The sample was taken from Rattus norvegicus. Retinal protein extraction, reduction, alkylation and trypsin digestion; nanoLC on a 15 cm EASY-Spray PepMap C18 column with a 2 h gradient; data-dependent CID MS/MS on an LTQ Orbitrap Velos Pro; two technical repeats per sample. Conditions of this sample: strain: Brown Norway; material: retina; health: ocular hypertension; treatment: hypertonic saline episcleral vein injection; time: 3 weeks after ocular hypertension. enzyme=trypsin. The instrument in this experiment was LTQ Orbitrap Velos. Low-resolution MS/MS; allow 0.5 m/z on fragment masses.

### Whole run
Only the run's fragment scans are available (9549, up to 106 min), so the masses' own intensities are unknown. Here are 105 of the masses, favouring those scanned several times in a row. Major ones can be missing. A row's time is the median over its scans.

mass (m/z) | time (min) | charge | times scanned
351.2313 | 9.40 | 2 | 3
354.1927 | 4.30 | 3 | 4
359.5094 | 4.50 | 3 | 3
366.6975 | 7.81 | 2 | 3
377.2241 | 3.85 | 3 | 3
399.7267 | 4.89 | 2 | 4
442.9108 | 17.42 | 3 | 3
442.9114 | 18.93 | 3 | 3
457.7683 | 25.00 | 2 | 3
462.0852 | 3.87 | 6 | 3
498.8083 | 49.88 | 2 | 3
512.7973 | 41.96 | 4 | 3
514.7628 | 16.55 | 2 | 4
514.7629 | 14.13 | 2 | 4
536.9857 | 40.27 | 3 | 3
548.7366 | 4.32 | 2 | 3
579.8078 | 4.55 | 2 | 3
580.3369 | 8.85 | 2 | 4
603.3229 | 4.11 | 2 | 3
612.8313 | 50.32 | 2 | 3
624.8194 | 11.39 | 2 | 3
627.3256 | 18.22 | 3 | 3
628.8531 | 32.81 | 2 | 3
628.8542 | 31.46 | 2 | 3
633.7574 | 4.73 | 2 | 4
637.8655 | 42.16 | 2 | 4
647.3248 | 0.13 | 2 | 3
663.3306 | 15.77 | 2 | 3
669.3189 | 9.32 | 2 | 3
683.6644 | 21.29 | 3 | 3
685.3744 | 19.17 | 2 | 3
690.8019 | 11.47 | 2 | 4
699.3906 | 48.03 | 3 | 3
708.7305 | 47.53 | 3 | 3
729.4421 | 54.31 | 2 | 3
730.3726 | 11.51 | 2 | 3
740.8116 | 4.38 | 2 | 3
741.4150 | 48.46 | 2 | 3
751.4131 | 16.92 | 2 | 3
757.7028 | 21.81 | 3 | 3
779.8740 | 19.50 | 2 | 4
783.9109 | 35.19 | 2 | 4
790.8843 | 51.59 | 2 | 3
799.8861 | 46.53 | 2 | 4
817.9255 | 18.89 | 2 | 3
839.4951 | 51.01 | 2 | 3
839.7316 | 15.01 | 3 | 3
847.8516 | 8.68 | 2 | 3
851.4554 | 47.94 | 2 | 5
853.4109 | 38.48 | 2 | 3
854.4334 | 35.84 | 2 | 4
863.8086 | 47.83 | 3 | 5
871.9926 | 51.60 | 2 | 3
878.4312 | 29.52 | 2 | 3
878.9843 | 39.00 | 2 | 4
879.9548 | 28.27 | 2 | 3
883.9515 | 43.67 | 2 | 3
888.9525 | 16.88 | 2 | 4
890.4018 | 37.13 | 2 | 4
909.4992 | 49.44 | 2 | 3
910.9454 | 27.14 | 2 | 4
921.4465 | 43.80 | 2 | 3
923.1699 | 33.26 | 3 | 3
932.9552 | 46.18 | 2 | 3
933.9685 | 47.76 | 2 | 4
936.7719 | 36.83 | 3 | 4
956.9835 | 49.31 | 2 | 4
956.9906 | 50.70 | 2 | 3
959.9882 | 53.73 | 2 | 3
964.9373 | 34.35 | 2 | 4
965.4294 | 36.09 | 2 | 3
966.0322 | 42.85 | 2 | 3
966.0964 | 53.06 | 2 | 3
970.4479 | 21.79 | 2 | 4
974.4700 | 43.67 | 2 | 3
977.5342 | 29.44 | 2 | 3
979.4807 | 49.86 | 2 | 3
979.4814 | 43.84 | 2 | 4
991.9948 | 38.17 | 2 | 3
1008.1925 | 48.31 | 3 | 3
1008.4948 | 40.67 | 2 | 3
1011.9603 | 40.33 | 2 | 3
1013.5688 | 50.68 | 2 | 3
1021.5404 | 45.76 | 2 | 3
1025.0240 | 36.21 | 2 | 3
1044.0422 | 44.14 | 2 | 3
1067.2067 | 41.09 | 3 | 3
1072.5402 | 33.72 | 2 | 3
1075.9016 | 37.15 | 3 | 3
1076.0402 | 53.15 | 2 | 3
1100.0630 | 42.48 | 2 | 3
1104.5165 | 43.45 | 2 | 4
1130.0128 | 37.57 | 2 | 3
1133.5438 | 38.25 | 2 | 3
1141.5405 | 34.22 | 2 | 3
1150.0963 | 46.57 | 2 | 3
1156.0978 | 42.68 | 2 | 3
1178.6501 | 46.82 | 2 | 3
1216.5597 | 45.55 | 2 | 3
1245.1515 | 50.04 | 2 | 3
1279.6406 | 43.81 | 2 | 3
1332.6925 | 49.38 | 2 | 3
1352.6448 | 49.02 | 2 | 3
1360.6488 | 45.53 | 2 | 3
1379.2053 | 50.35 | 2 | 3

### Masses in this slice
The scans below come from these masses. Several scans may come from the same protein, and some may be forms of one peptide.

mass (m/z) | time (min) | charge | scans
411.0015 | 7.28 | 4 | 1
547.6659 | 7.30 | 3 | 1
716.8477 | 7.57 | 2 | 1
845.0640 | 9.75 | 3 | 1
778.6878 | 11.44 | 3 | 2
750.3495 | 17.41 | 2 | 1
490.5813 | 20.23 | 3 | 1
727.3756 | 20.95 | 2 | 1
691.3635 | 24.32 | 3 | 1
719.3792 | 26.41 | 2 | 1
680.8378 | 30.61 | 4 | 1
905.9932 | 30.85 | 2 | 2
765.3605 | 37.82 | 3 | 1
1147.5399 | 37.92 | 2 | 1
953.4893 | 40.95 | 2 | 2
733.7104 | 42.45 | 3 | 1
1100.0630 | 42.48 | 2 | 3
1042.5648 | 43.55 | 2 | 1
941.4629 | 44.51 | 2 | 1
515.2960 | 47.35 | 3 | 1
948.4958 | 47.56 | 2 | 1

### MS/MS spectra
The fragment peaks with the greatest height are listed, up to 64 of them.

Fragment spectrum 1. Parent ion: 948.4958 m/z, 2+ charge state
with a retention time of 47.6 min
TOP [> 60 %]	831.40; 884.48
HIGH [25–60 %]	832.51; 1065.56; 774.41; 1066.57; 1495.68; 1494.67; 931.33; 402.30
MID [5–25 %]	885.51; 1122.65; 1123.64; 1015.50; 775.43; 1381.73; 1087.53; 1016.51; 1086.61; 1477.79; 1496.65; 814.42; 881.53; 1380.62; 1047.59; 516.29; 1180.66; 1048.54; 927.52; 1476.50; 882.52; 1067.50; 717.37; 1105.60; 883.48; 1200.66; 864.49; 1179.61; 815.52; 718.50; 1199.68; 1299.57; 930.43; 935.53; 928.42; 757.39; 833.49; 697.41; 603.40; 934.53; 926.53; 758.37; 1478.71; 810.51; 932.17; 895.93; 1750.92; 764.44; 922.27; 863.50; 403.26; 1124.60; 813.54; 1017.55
Fragment assignments: 402.30 [y(4)], 516.29 [y(5)], 603.40 [y(6)], 697.41 [b(6)], 717.37 [y(7)], 757.39 [y(8)-NH3], 774.41 [y(8)], 775.43 [y(8) isotope], 810.51 [b(7)], 813.54 [y(9)-H2O], 814.42 [y(9)-NH3], 815.52 [y(9)-NH3 isotope], 831.40 [y(9)], 832.51 [y(9) isotope], 863.50 [b(8)-H2O], 864.49 [b(8)-NH3], 881.53 [b(8)], 926.53 [y(10)-H2O], 927.52 [y(10)-NH3], 928.42 [y(10)-NH3 isotope], 934.53 [b(9)-H2O], 935.53 [b(9)-NH3], 1015.50 [y(11)], 1016.51 [y(11) isotope], 1047.59 [b(10)-H2O], 1065.56 [b(10)], 1066.57 [b(10) isotope], 1086.61 [y(12)], 1122.65 [b(11)], 1179.61 [b(12)], 1199.68 [y(13)], 1380.62 [b(14)], 1477.79 [b(15)-NH3], 1478.71 [b(15)-NH3 isotope], 1494.67 [b(15)], 1495.68 [b(15) isotope]
Top candidate: YVASYLLAALGGNSNPSAK
Probability correct: 99%
Protein: Large ribosomal subunit protein P2 (Rplp2, P02401)

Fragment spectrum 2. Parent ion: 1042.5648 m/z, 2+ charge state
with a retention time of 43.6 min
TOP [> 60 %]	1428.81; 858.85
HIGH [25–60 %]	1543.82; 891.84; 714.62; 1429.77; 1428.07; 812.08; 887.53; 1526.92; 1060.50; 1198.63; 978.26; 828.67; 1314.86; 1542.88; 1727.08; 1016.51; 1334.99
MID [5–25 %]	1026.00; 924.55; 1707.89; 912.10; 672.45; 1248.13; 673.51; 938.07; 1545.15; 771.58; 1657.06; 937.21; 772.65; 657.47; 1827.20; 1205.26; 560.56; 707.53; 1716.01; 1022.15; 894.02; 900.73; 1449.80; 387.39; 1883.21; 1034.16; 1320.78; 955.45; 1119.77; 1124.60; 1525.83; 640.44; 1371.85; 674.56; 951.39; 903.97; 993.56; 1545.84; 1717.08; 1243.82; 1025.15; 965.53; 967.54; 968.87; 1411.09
Fragment assignments: 560.56 [y(6)], 828.67 [y(16)²⁺], 887.53 [y(9)], 891.84 [b(17)²⁺], 955.45 [b(9)], 1016.51 [y(10)], 1243.82 [y(12)], 1371.85 [y(13)], 1428.81 [y(14)], 1429.77 [y(14) isotope], 1525.83 [y(15)-NH3], 1542.88 [y(15)], 1707.89 [b(16)-NH3]
Top candidate: VISELNGKNIEDVIAQ[Deamidated]GVGK
Probability correct: 80%
Lower-ranked matches: something unlisted, probability 20%
Protein: Large ribosomal subunit protein P2 (Rplp2, P02401), if the peptide is right

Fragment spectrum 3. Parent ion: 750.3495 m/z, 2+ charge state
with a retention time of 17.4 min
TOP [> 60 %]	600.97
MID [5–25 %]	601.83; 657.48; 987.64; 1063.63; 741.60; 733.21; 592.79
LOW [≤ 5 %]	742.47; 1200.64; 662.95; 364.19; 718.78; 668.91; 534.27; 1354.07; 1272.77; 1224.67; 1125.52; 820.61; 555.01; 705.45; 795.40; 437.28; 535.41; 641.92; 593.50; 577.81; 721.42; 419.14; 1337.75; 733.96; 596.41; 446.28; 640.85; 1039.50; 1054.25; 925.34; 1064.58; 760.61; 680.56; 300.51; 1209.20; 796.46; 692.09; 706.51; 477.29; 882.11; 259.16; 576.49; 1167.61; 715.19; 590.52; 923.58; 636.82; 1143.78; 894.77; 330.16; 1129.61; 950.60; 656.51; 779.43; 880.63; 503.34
Fragment assignments: 259.16 [y(2)-NH3], 437.28 [b(3)], 446.28 [y(4)], 534.27 [b(4)-NH3], 600.97 [y(10)²⁺], 657.48 [y(11)²⁺], 680.56 [b(5)], 705.45 [y(6)], 741.60 [prec-H2O²⁺], 795.40 [b(6)], 796.46 [b(6) isotope], 820.61 [y(7)], 923.58 [b(7)], 1063.63 [y(9)], 1064.58 [y(9) isotope], 1125.52 [b(9)], 1200.64 [y(10)], 1224.67 [b(10)]
Top candidate: WLHNEDQMAVEK
Probability correct: 99%
Protein: Transaldolase (Taldo1, Q9EQS0)

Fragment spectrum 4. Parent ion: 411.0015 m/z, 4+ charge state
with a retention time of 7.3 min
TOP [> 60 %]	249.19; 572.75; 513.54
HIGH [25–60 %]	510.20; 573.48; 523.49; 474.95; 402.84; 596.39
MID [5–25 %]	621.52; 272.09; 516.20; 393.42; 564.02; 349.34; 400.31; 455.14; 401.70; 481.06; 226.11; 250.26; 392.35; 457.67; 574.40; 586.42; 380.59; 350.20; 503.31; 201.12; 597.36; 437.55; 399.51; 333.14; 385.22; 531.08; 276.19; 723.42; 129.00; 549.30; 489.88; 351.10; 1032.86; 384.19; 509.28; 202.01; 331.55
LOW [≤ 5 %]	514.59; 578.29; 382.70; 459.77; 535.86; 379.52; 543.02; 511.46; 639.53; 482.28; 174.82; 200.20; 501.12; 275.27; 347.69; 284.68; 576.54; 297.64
Fragment assignments: 201.12 [b(2)], 249.19 [b(5)²⁺ or y(4)²⁺], 272.09 [y(2) or b(3)], 349.34 [y(9)³⁺], 400.31 [y(3) or b(4)], 457.67 [y(12)³⁺ or b(13)³⁺], 459.77 [b(9)²⁺], 474.95 [y(8)²⁺], 481.06 [y(13)³⁺], 510.20 [y(14)³⁺], 523.49 [y(9)²⁺], 564.02 [b(11)-H2O²⁺ or y(10)-H2O²⁺], 572.75 [y(10)²⁺ or b(11)²⁺], 578.29 [b(6)-H2O], 596.39 [b(6)], 597.36 [b(6) isotope], 621.52 [y(11)²⁺ or b(12)²⁺], 723.42 [y(6)]
Top candidate: LSAKPVPPKPEPKPR
Probability correct: 99%
Protein: High mobility group nucleosome-binding domain-containing protein 3 (Hmgn3, Q66H40)

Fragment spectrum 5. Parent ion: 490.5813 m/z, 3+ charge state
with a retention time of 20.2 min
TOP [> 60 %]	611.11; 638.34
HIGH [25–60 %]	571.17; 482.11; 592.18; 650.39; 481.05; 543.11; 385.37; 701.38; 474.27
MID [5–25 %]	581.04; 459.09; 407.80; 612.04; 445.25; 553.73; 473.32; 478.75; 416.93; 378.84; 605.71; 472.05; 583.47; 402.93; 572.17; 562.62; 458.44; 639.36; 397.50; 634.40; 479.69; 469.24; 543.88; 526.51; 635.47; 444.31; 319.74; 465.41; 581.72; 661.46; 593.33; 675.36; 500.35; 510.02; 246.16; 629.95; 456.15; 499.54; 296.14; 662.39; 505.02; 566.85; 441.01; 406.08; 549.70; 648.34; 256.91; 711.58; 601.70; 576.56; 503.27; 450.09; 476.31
Fragment assignments: 385.37 [y(7)²⁺], 416.93 [b(8)²⁺], 445.25 [b(9)²⁺], 481.05 [b(10)²⁺], 638.34 [y(6)], 639.36 [y(6) isotope], 650.39 [y(12)²⁺], 701.38 [b(7)]
Top candidate: GLSKEDAMGAYISK
Probability correct: 99%
Protein: Acyl-CoA binding domain containing 7 (Acbd7, A0ABK0LD72)

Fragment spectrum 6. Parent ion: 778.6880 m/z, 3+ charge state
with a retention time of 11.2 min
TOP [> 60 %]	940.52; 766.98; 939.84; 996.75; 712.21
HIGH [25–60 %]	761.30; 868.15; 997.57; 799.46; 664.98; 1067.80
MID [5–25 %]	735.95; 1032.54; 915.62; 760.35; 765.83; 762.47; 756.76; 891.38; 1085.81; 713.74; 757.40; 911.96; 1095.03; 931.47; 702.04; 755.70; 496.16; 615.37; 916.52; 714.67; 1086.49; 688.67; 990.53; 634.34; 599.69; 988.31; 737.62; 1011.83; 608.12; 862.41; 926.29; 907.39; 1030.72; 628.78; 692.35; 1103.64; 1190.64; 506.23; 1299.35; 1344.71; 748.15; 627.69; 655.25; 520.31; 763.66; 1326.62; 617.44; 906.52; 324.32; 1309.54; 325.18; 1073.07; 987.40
Fragment assignments: 608.12 [b(13)²⁺ or y(16)³⁺], 634.34 [y(5)], 664.98 [y(18)³⁺], 688.67 [y(19)³⁺], 712.21 [y(20)³⁺], 735.95 [y(21)³⁺], 799.46 [y(14)²⁺], 868.15 [y(15)²⁺], 891.38 [y(7)], 906.52 [b(18)-H2O²⁺], 915.62 [b(18)²⁺], 939.84 [y(17)²⁺], 987.40 [y(18)-H2O²⁺], 990.53 [y(8)], 996.75 [y(18)²⁺], 1067.80 [y(20)²⁺], 1326.62 [b(14)-H2O], 1344.71 [b(14)]
Top candidate: EAAALGSHGSC[Carbamidomethyl]SSEVEKETQEK
Probability correct: 99%
Protein: V-type proton ATPase subunit G (Atp6v1g1, B2GUV5)

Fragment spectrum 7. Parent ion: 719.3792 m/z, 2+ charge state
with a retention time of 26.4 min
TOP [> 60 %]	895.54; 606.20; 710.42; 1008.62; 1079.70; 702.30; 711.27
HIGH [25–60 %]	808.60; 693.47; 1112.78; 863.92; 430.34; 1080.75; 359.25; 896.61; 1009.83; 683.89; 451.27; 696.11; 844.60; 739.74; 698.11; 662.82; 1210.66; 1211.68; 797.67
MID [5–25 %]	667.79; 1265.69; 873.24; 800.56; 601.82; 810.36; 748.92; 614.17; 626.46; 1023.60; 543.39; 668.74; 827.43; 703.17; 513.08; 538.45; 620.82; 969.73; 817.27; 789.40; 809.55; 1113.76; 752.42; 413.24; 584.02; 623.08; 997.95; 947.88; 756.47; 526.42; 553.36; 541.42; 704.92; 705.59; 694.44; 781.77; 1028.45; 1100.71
Fragment assignments: 359.25 [b(3)], 413.24 [b(4)-NH3], 430.34 [b(4)], 451.27 [y(3)], 526.42 [b(5)-NH3], 543.39 [b(5)], 606.20 [y(11)²⁺], 693.47 [y(6)], 694.44 [y(6) isotope], 710.42 [prec-H2O²⁺], 808.60 [y(7)], 809.55 [y(7) isotope], 895.54 [y(8)], 896.61 [y(8) isotope], 1008.62 [y(9)], 1079.70 [y(10)], 1080.75 [y(10) isotope], 1100.71 [b(11)], 1210.66 [y(11)]
Top candidate: NIMALSDGGKLYR
Probability correct: 99%
Protein: Calbindin (Calb1, P07171)

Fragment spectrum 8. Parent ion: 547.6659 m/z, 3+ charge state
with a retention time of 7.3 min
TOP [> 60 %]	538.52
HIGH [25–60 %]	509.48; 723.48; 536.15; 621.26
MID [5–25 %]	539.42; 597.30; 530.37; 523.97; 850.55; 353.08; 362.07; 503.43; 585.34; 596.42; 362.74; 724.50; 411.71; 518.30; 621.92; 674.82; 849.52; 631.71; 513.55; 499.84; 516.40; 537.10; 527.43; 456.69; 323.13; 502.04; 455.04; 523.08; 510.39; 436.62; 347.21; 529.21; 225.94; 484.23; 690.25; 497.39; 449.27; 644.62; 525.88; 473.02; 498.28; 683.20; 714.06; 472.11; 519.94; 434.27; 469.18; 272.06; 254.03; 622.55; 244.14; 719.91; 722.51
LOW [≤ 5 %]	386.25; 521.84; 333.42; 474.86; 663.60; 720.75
The same neutral mass as scan 4, in a different charge state and at about the same time. The peaks in common include that scan's b(6), y(6) and y(8)²⁺.
Fragment assignments: 244.14 [a(3)], 347.21 [b(7)²⁺], 474.86 [y(8)²⁺], 596.42 [b(6)], 621.26 [y(11)²⁺ or b(12)²⁺], 723.48 [y(6)], 724.50 [y(6) isotope]
Top candidate: LSAKPVPPKPEPKPR
Probability correct: 99%
Protein: High mobility group nucleosome-binding domain-containing protein 3 (Hmgn3, Q66H40)

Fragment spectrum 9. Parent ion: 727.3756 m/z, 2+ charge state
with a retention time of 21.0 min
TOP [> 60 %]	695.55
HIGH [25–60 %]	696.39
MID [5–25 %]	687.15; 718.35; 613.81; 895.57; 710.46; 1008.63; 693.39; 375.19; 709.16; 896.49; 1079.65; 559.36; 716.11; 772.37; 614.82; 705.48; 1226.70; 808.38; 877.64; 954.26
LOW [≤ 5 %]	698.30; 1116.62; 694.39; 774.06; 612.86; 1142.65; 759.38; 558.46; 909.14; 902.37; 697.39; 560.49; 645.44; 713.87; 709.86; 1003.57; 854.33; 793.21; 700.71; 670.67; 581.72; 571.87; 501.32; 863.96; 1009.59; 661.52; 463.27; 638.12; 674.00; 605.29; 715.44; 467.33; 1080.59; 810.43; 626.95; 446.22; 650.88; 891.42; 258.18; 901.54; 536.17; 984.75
Against scan 7, this peptide measures about 15.99 Da heavier. Recurring here: that scan's y(6), y(8), y(9) and y(10). Moved by the same mass: scan 7's b(3) to 375.19, b(4) to 446.22, b(5) to 559.36, b(11) to 1116.62, y(11) to 1226.70.
Fragment assignments: 375.19 [b(3)], 446.22 [b(4)], 559.36 [b(5)], 613.81 [y(11)²⁺], 693.39 [y(6)], 694.39 [y(6) isotope], 718.35 [prec-H2O²⁺], 895.57 [y(8)], 896.49 [y(8) isotope], 1003.57 [b(10)], 1008.63 [y(9)], 1009.59 [y(9) isotope], 1079.65 [y(10)], 1080.59 [y(10) isotope], 1116.62 [b(11)], 1226.70 [y(11)]
Top candidate: NIM[Oxidation]ALSDGGKLYR
Probability correct: 99%
Protein: Calbindin (Calb1, P07171)

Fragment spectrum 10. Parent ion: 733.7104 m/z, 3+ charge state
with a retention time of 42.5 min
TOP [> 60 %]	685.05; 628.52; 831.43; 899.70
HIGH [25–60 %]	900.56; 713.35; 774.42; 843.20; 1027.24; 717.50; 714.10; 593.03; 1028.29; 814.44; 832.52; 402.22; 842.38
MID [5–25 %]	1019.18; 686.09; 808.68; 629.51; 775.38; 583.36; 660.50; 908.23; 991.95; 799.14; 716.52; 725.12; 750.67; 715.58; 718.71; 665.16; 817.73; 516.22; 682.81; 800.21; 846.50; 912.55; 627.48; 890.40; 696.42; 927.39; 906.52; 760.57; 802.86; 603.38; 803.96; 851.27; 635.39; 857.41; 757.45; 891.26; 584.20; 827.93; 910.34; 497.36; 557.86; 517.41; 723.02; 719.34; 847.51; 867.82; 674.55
Compared with scan 1, this peptide measures about 303.13 Da heavier. Shared peaks include scan 1's y(4), y(5), y(6), y(7), y(8) and y(9).
Fragment assignments: 402.22 [y(4)], 516.22 [y(5)], 593.03 [b(10)²⁺], 603.38 [y(6)], 628.52 [b(11)²⁺], 685.05 [b(12)²⁺ or y(20)³⁺], 713.35 [b(13)²⁺], 717.50 [y(7)], 774.42 [y(8)], 775.38 [y(8) isotope], 799.14 [b(15)²⁺], 817.73 [y(17)²⁺], 831.43 [y(9)], 832.52 [y(9) isotope], 842.38 [b(16)²⁺], 899.70 [b(17)²⁺], 1027.24 [b(20)²⁺]
Top candidate: M[Oxidation]RYVASYLLAALGGNSNPSAK
Probability correct: 99%
Protein: Large ribosomal subunit protein P2 (Rplp2, P02401)

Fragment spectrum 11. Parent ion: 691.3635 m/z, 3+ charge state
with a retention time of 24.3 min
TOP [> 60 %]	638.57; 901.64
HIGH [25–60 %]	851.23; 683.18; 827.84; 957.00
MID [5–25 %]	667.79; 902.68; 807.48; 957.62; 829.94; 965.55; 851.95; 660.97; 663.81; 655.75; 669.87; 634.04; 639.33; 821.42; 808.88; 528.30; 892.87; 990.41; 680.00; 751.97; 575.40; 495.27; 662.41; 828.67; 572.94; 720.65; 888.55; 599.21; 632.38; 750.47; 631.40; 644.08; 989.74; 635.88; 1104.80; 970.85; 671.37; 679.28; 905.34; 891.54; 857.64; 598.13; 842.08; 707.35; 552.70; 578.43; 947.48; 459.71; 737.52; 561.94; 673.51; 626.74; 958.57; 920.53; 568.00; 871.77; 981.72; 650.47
Fragment assignments: 598.13 [b(11)²⁺], 632.38 [y(5)-H2O], 650.47 [y(5)], 807.48 [y(13)²⁺], 842.08 [y(14)-H2O²⁺], 851.23 [y(14)²⁺], 901.64 [y(15)²⁺], 965.55 [y(16)²⁺]
Top candidate: AAQTSDLEKIHLDEKAFR
Probability correct: 90%
Protein: Transaldolase (Taldo1, Q9EQS0)

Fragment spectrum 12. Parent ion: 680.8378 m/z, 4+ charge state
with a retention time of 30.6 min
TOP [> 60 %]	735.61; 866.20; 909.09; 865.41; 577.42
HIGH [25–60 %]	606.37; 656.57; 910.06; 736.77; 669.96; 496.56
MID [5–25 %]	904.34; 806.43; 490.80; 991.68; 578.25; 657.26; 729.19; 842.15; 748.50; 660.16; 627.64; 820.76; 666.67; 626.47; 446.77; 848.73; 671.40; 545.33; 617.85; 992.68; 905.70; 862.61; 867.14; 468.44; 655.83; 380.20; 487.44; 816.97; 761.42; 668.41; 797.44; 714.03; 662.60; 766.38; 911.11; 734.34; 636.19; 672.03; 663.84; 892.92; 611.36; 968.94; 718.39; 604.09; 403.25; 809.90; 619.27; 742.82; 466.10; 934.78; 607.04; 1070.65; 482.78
Fragment assignments: 380.20 [y(3)-NH3], 403.25 [b(9)²⁺], 468.44 [y(4)], 490.80 [y(14)³⁺], 496.56 [b(11)²⁺], 577.42 [y(16)³⁺], 606.37 [y(17)³⁺], 619.27 [a(7)], 626.47 [b(13)²⁺], 718.39 [b(15)²⁺], 734.34 [b(8)], 735.61 [y(14)²⁺], 816.97 [y(15)²⁺], 865.41 [y(16)²⁺], 904.34 [b(10)], 909.09 [y(17)²⁺], 991.68 [b(11)], 992.68 [b(11) isotope], 1070.65 [b(12)-H2O]
Top candidate: SYKGGPGSAVSPYPSFNPSSDVAALHK
Probability correct: 90%
Protein: Annexin A1 (Anxa1, P07150)

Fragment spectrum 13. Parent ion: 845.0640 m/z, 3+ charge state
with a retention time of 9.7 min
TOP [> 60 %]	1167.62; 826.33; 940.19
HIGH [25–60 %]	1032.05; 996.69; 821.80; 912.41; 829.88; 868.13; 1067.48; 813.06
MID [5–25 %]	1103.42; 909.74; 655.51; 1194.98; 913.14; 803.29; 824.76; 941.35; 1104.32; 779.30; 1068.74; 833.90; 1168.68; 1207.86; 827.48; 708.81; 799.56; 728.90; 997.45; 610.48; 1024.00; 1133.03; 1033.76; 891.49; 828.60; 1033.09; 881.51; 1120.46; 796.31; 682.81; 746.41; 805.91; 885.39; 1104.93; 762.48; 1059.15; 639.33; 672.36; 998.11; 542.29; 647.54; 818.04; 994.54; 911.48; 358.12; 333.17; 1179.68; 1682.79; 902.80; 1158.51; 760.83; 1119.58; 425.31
Against scan 6, this peptide measures about 199.13 Da heavier. The peaks in common include scan 6's y(7), y(15)²⁺, y(17)²⁺, y(18)²⁺ and y(20)²⁺.
Fragment assignments: 542.29 [b(6)], 647.54 [y(11)²⁺], 655.51 [b(7) or b(14)-H2O²⁺], 762.48 [y(6)], 799.56 [y(14)²⁺ or b(9)], 813.06 [b(17)-H2O²⁺], 821.80 [b(17)²⁺ or y(23)³⁺], 868.13 [y(15)²⁺], 891.49 [y(7)], 911.48 [y(16)²⁺], 940.19 [y(17)²⁺], 996.69 [y(18)²⁺], 1032.05 [y(19)²⁺], 1067.48 [y(20)²⁺], 1103.42 [y(21)²⁺], 1119.58 [y(9)], 1120.46 [b(22)-H2O²⁺], 1158.51 [y(22)-H2O²⁺], 1167.62 [y(22)²⁺]
Top candidate: AKEAAALGSHGSC[Carbamidomethyl]SSEVEKETQEK
Probability correct: 99%
Protein: V-type proton ATPase subunit G (Atp6v1g1, B2GUV5)

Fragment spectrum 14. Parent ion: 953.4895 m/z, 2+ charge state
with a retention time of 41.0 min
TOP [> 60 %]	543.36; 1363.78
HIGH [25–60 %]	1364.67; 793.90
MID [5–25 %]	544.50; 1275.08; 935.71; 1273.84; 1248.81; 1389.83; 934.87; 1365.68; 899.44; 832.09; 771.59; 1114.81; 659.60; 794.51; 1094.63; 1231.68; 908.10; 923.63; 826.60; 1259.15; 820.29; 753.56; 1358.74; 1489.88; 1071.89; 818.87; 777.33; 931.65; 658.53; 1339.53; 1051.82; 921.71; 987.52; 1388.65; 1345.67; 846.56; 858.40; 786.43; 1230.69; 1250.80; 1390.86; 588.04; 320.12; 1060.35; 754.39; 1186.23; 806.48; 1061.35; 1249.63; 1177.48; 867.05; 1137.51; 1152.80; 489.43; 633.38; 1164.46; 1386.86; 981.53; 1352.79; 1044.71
Fragment assignments: 320.12 [b(3)], 543.36 [y(5)], 544.50 [y(5) isotope], 633.38 [b(6)], 658.53 [y(6)], 753.56 [y(7)-H2O], 771.59 [y(7)], 1230.69 [b(11)-H2O], 1231.68 [b(11)-NH3], 1248.81 [b(11)], 1249.63 [b(11) isotope], 1273.84 [y(11)], 1345.67 [b(12)-H2O], 1363.78 [b(12)], 1364.67 [b(12) isotope]
Top candidate: FGDVVDC[Carbamidomethyl]TLKLDPITGR
Probability correct: 90%
Protein: Heterogeneous nuclear ribonucleoprotein D0 (Hnrnpd, Q9JJ54)

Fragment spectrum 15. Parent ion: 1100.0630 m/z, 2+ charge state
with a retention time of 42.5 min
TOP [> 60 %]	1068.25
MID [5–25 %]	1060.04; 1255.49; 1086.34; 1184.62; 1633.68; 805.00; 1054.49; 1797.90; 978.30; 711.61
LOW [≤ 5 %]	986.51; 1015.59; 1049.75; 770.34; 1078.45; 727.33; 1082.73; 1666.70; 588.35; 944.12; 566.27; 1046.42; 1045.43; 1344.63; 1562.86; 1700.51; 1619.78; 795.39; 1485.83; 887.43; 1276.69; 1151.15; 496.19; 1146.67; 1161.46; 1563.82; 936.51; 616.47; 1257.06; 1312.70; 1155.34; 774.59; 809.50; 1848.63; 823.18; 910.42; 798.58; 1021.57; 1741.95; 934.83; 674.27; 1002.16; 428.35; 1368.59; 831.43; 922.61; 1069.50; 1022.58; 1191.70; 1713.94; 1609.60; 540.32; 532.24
Against scan 1, the neutral mass is about 303.13 Da heavier. The peaks in common include scan 1's y(11) and y(12). Moved by the same mass: scan 1's b(8) to 1184.62 (b(10) here), b(10) to 1368.59 (b(12) here), b(15) to 1797.90 (b(17) here).
Fragment assignments: 566.27 [b(4)], 887.43 [b(7)], 1015.59 [y(11)], 1086.34 [y(12)], 1184.62 [b(10)], 1255.49 [b(11)], 1312.70 [y(14)], 1368.59 [b(12)], 1562.86 [y(16)], 1563.82 [y(16) isotope], 1633.68 [y(17)], 1666.70 [b(16)-NH3], 1797.90 [b(17)]
Top candidate: M[Oxidation]RYVASYLLAALGGNSNPSAK
Probability correct: 99%
Protein: Large ribosomal subunit protein P2 (Rplp2, P02401)

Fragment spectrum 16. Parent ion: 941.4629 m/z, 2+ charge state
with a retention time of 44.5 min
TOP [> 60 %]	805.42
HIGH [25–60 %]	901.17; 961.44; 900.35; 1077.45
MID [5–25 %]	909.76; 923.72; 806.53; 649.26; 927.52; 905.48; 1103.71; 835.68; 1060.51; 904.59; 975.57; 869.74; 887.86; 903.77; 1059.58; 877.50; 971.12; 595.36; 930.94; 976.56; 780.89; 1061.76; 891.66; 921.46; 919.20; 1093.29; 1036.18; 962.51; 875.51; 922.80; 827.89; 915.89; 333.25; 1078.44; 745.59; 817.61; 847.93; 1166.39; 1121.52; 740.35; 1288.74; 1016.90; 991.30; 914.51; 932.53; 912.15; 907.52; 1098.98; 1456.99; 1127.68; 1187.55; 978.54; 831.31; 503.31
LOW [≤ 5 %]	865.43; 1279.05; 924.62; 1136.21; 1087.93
Fragment assignments: 333.25 [b(3)], 595.36 [y(5)], 649.26 [b(6)-NH3], 805.42 [y(7)], 806.53 [y(7) isotope], 877.50 [y(16)²⁺], 904.59 [y(8)], 907.52 [b(8)], 932.53 [prec-H2O²⁺], 961.44 [b(9)-NH3], 962.51 [b(9)-NH3 isotope], 975.57 [y(9)], 978.54 [b(9)], 1059.58 [b(10)-H2O], 1060.51 [b(10)-NH3], 1077.45 [b(10)], 1078.44 [b(10) isotope], 1103.71 [y(10)]
Top candidate: QGFGEM[Oxidation]LQAVPLADSFR
Probability correct: 90%
Protein: DNA repair nuclease/redox regulator APEX1 (Apex1, P43138)

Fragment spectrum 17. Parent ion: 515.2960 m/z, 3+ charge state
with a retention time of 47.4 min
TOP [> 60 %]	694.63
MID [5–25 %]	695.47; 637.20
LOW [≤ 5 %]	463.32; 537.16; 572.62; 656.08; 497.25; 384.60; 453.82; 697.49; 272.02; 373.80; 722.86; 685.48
Fragment assignments: 463.32 [y(12)³⁺], 537.16 [y(9)²⁺], 572.62 [y(10)²⁺], 637.20 [y(11)²⁺], 694.63 [y(12)²⁺]
Top candidate: GVDEATIIDILTKR
Probability correct: 90%
Protein: Annexin A1 (Anxa1, P07150)

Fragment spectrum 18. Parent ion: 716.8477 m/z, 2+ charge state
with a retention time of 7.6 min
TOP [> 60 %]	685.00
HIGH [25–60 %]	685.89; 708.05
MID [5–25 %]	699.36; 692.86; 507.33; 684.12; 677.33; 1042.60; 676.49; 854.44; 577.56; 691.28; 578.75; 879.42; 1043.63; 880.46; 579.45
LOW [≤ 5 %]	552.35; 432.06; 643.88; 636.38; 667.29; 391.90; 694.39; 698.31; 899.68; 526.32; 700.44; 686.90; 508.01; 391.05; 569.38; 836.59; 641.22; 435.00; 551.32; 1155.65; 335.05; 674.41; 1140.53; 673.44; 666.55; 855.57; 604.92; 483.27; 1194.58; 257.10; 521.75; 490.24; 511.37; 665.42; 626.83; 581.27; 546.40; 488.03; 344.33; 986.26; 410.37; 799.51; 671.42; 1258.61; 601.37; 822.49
Fragment assignments: 526.32 [a(4)], 579.45 [y(4)], 676.49 [y(5)-H2O], 677.33 [y(5)-NH3], 694.39 [y(5)], 708.05 [prec-H2O²⁺], 822.49 [y(6)], 836.59 [b(7)-H2O], 854.44 [b(7)], 855.57 [b(7) isotope], 879.42 [y(7)], 1042.60 [y(8)], 1043.63 [y(8) isotope], 1155.65 [y(9)], 1258.61 [b(10)]
Top candidate: YNLYGKDM[Oxidation]KER
Probability correct: 99%
Protein: Glutathione S-transferase alpha-3 (Gsta3, P04904) (or a close relative)

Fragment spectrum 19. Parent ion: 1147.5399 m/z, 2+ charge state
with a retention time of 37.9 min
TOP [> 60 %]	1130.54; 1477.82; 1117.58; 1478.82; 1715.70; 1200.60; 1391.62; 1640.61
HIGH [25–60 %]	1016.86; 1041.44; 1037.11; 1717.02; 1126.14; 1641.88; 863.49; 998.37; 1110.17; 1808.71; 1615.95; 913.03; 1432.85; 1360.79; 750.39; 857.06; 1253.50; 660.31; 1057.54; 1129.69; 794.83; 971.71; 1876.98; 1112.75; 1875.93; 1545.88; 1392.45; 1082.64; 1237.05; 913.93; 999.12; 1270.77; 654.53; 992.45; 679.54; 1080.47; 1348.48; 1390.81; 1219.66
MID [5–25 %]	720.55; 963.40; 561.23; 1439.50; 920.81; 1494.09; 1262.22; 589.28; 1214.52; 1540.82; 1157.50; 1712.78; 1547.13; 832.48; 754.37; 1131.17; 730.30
Fragment assignments: 654.53 [b(7)], 679.54 [y(6)], 750.39 [y(7)], 863.49 [y(8)], 913.03 [y(17)²⁺], 992.45 [y(9)-H2O], 1041.44 [b(10)], 1253.50 [y(12)], 1390.81 [y(13)], 1477.82 [y(14)], 1478.82 [y(14) isotope], 1615.95 [b(16)], 1640.61 [y(15)]
Top candidate: GPVTDLAYSHDGAFLAVC[Carbamidomethyl]DASK
Probability correct: 90%
Protein: WD repeat-containing protein 1 (Wdr1, Q5RKI0)

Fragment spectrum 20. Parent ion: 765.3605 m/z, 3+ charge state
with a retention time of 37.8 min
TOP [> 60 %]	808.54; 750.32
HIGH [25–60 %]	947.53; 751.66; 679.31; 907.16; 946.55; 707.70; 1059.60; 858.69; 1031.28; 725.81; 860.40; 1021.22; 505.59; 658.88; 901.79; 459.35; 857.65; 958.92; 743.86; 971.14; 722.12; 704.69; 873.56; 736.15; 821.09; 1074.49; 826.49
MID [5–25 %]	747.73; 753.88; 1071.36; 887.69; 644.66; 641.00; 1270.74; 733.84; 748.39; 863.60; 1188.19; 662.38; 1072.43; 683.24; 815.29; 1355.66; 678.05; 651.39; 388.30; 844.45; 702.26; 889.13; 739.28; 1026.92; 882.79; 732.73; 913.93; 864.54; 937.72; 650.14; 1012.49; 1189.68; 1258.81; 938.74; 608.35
Same neutral mass as scan 19, in a different charge state and at about the same time. Recurring here: scan 19's y(6), y(7) and y(8).
Fragment assignments: 679.31 [y(6)], 739.28 [y(14)²⁺], 750.32 [y(7)], 808.54 [b(16)²⁺], 821.09 [y(15)²⁺], 863.60 [y(8)], 1021.22 [y(19)²⁺], 1031.28 [b(20)²⁺], 1074.49 [b(21)²⁺]
Top candidate: GPVTDLAYSHDGAFLAVC[Carbamidomethyl]DASK
Probability correct: 99%
Protein: WD repeat-containing protein 1 (Wdr1, Q5RKI0)

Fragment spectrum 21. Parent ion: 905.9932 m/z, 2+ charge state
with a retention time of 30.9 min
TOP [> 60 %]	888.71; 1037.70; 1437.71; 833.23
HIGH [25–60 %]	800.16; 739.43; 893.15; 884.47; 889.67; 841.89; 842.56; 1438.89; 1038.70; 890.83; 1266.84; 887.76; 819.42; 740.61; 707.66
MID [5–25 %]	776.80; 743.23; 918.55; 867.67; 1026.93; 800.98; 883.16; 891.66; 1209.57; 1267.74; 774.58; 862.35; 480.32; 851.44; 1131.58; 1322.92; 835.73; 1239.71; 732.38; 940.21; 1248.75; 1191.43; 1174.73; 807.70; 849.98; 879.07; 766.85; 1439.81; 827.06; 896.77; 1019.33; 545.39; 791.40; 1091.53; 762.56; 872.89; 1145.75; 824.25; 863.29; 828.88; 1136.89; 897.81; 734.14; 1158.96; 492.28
Fragment assignments: 545.39 [b(5)], 707.66 [y(12)²⁺], 739.43 [y(6)], 740.61 [y(6) isotope], 743.23 [y(13)²⁺], 774.58 [b(7)], 800.16 [y(14)²⁺], 833.23 [b(15)²⁺], 867.67 [y(7)], 1037.70 [y(9)], 1038.70 [y(9) isotope], 1209.57 [b(11)], 1248.75 [y(11)-H2O], 1266.84 [y(11)], 1267.74 [y(11) isotope], 1322.92 [b(12)], 1437.71 [b(13)], 1438.89 [b(13) isotope]
Top candidate: VINAFNDGLKHLDNLK
Probability correct: 99%
Protein: Hemoglobin subunit beta-2 (P11517) (or a close relative)

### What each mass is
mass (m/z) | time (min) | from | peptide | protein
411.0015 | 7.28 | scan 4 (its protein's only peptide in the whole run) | LSAKPVPPKPEPKPR | Hmgn3 (rests on one peptide)
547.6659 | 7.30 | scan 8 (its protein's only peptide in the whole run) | LSAKPVPPKPEPKPR | Hmgn3 (rests on one peptide)
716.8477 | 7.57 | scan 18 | YNLYGKDM[Oxidation]KER | Gsta3 (or a close relative)
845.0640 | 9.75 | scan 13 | AKEAAALGSHGSC[Carbamidomethyl]SSEVEKETQEK | Atp6v1g1
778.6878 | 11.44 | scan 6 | EAAALGSHGSC[Carbamidomethyl]SSEVEKETQEK | Atp6v1g1
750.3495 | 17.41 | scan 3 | WLHNEDQMAVEK | Taldo1
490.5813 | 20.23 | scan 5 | GLSKEDAMGAYISK | Acbd7
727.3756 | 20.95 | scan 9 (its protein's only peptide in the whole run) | NIM[Oxidation]ALSDGGKLYR | Calb1 (rests on one peptide)
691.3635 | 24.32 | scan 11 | AAQTSDLEKIHLDEKAFR | Taldo1
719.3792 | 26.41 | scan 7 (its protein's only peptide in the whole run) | NIMALSDGGKLYR | Calb1 (rests on one peptide)
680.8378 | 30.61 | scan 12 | SYKGGPGSAVSPYPSFNPSSDVAALHK | Anxa1
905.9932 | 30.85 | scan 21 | VINAFNDGLKHLDNLK | Hemoglobin subunit beta-2 (P11517) (or a close relative)
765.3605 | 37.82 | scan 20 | GPVTDLAYSHDGAFLAVC[Carbamidomethyl]DASK | Wdr1
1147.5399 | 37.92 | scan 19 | GPVTDLAYSHDGAFLAVC[Carbamidomethyl]DASK | Wdr1
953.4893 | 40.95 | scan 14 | FGDVVDC[Carbamidomethyl]TLKLDPITGR | Hnrnpd
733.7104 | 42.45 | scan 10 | M[Oxidation]RYVASYLLAALGGNSNPSAK | Rplp2
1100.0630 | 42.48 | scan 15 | M[Oxidation]RYVASYLLAALGGNSNPSAK | Rplp2
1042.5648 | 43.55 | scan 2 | VISELNGKNIEDVIAQ[Deamidated]GVGK (uncertain) | Rplp2, if the peptide is right
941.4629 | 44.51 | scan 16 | QGFGEM[Oxidation]LQAVPLADSFR | Apex1
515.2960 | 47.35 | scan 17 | GVDEATIIDILTKR | Anxa1
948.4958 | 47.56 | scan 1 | YVASYLLAALGGNSNPSAK | Rplp2

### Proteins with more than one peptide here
- Scans 1, 10 and 15: 2 peptides of Large ribosomal subunit protein P2 (Rplp2, P02401). These scans cover residues 1-21 of its 115 residues. Scan 2 may belong here too.
- Scans 3 and 11: 2 peptides of Transaldolase (Taldo1, Q9EQS0). These scans cover residues 278-307 of its 337 residues.
- Scans 6 and 13: 2 peptides of V-type proton ATPase subunit G (Atp6v1g1, B2GUV5). These scans cover residues 57-80 of its 118 residues.
- Scans 12 and 17: 2 peptides of Annexin A1 (Anxa1, P07150). These scans cover residues 27-53 and 59-72 of its 346 residues.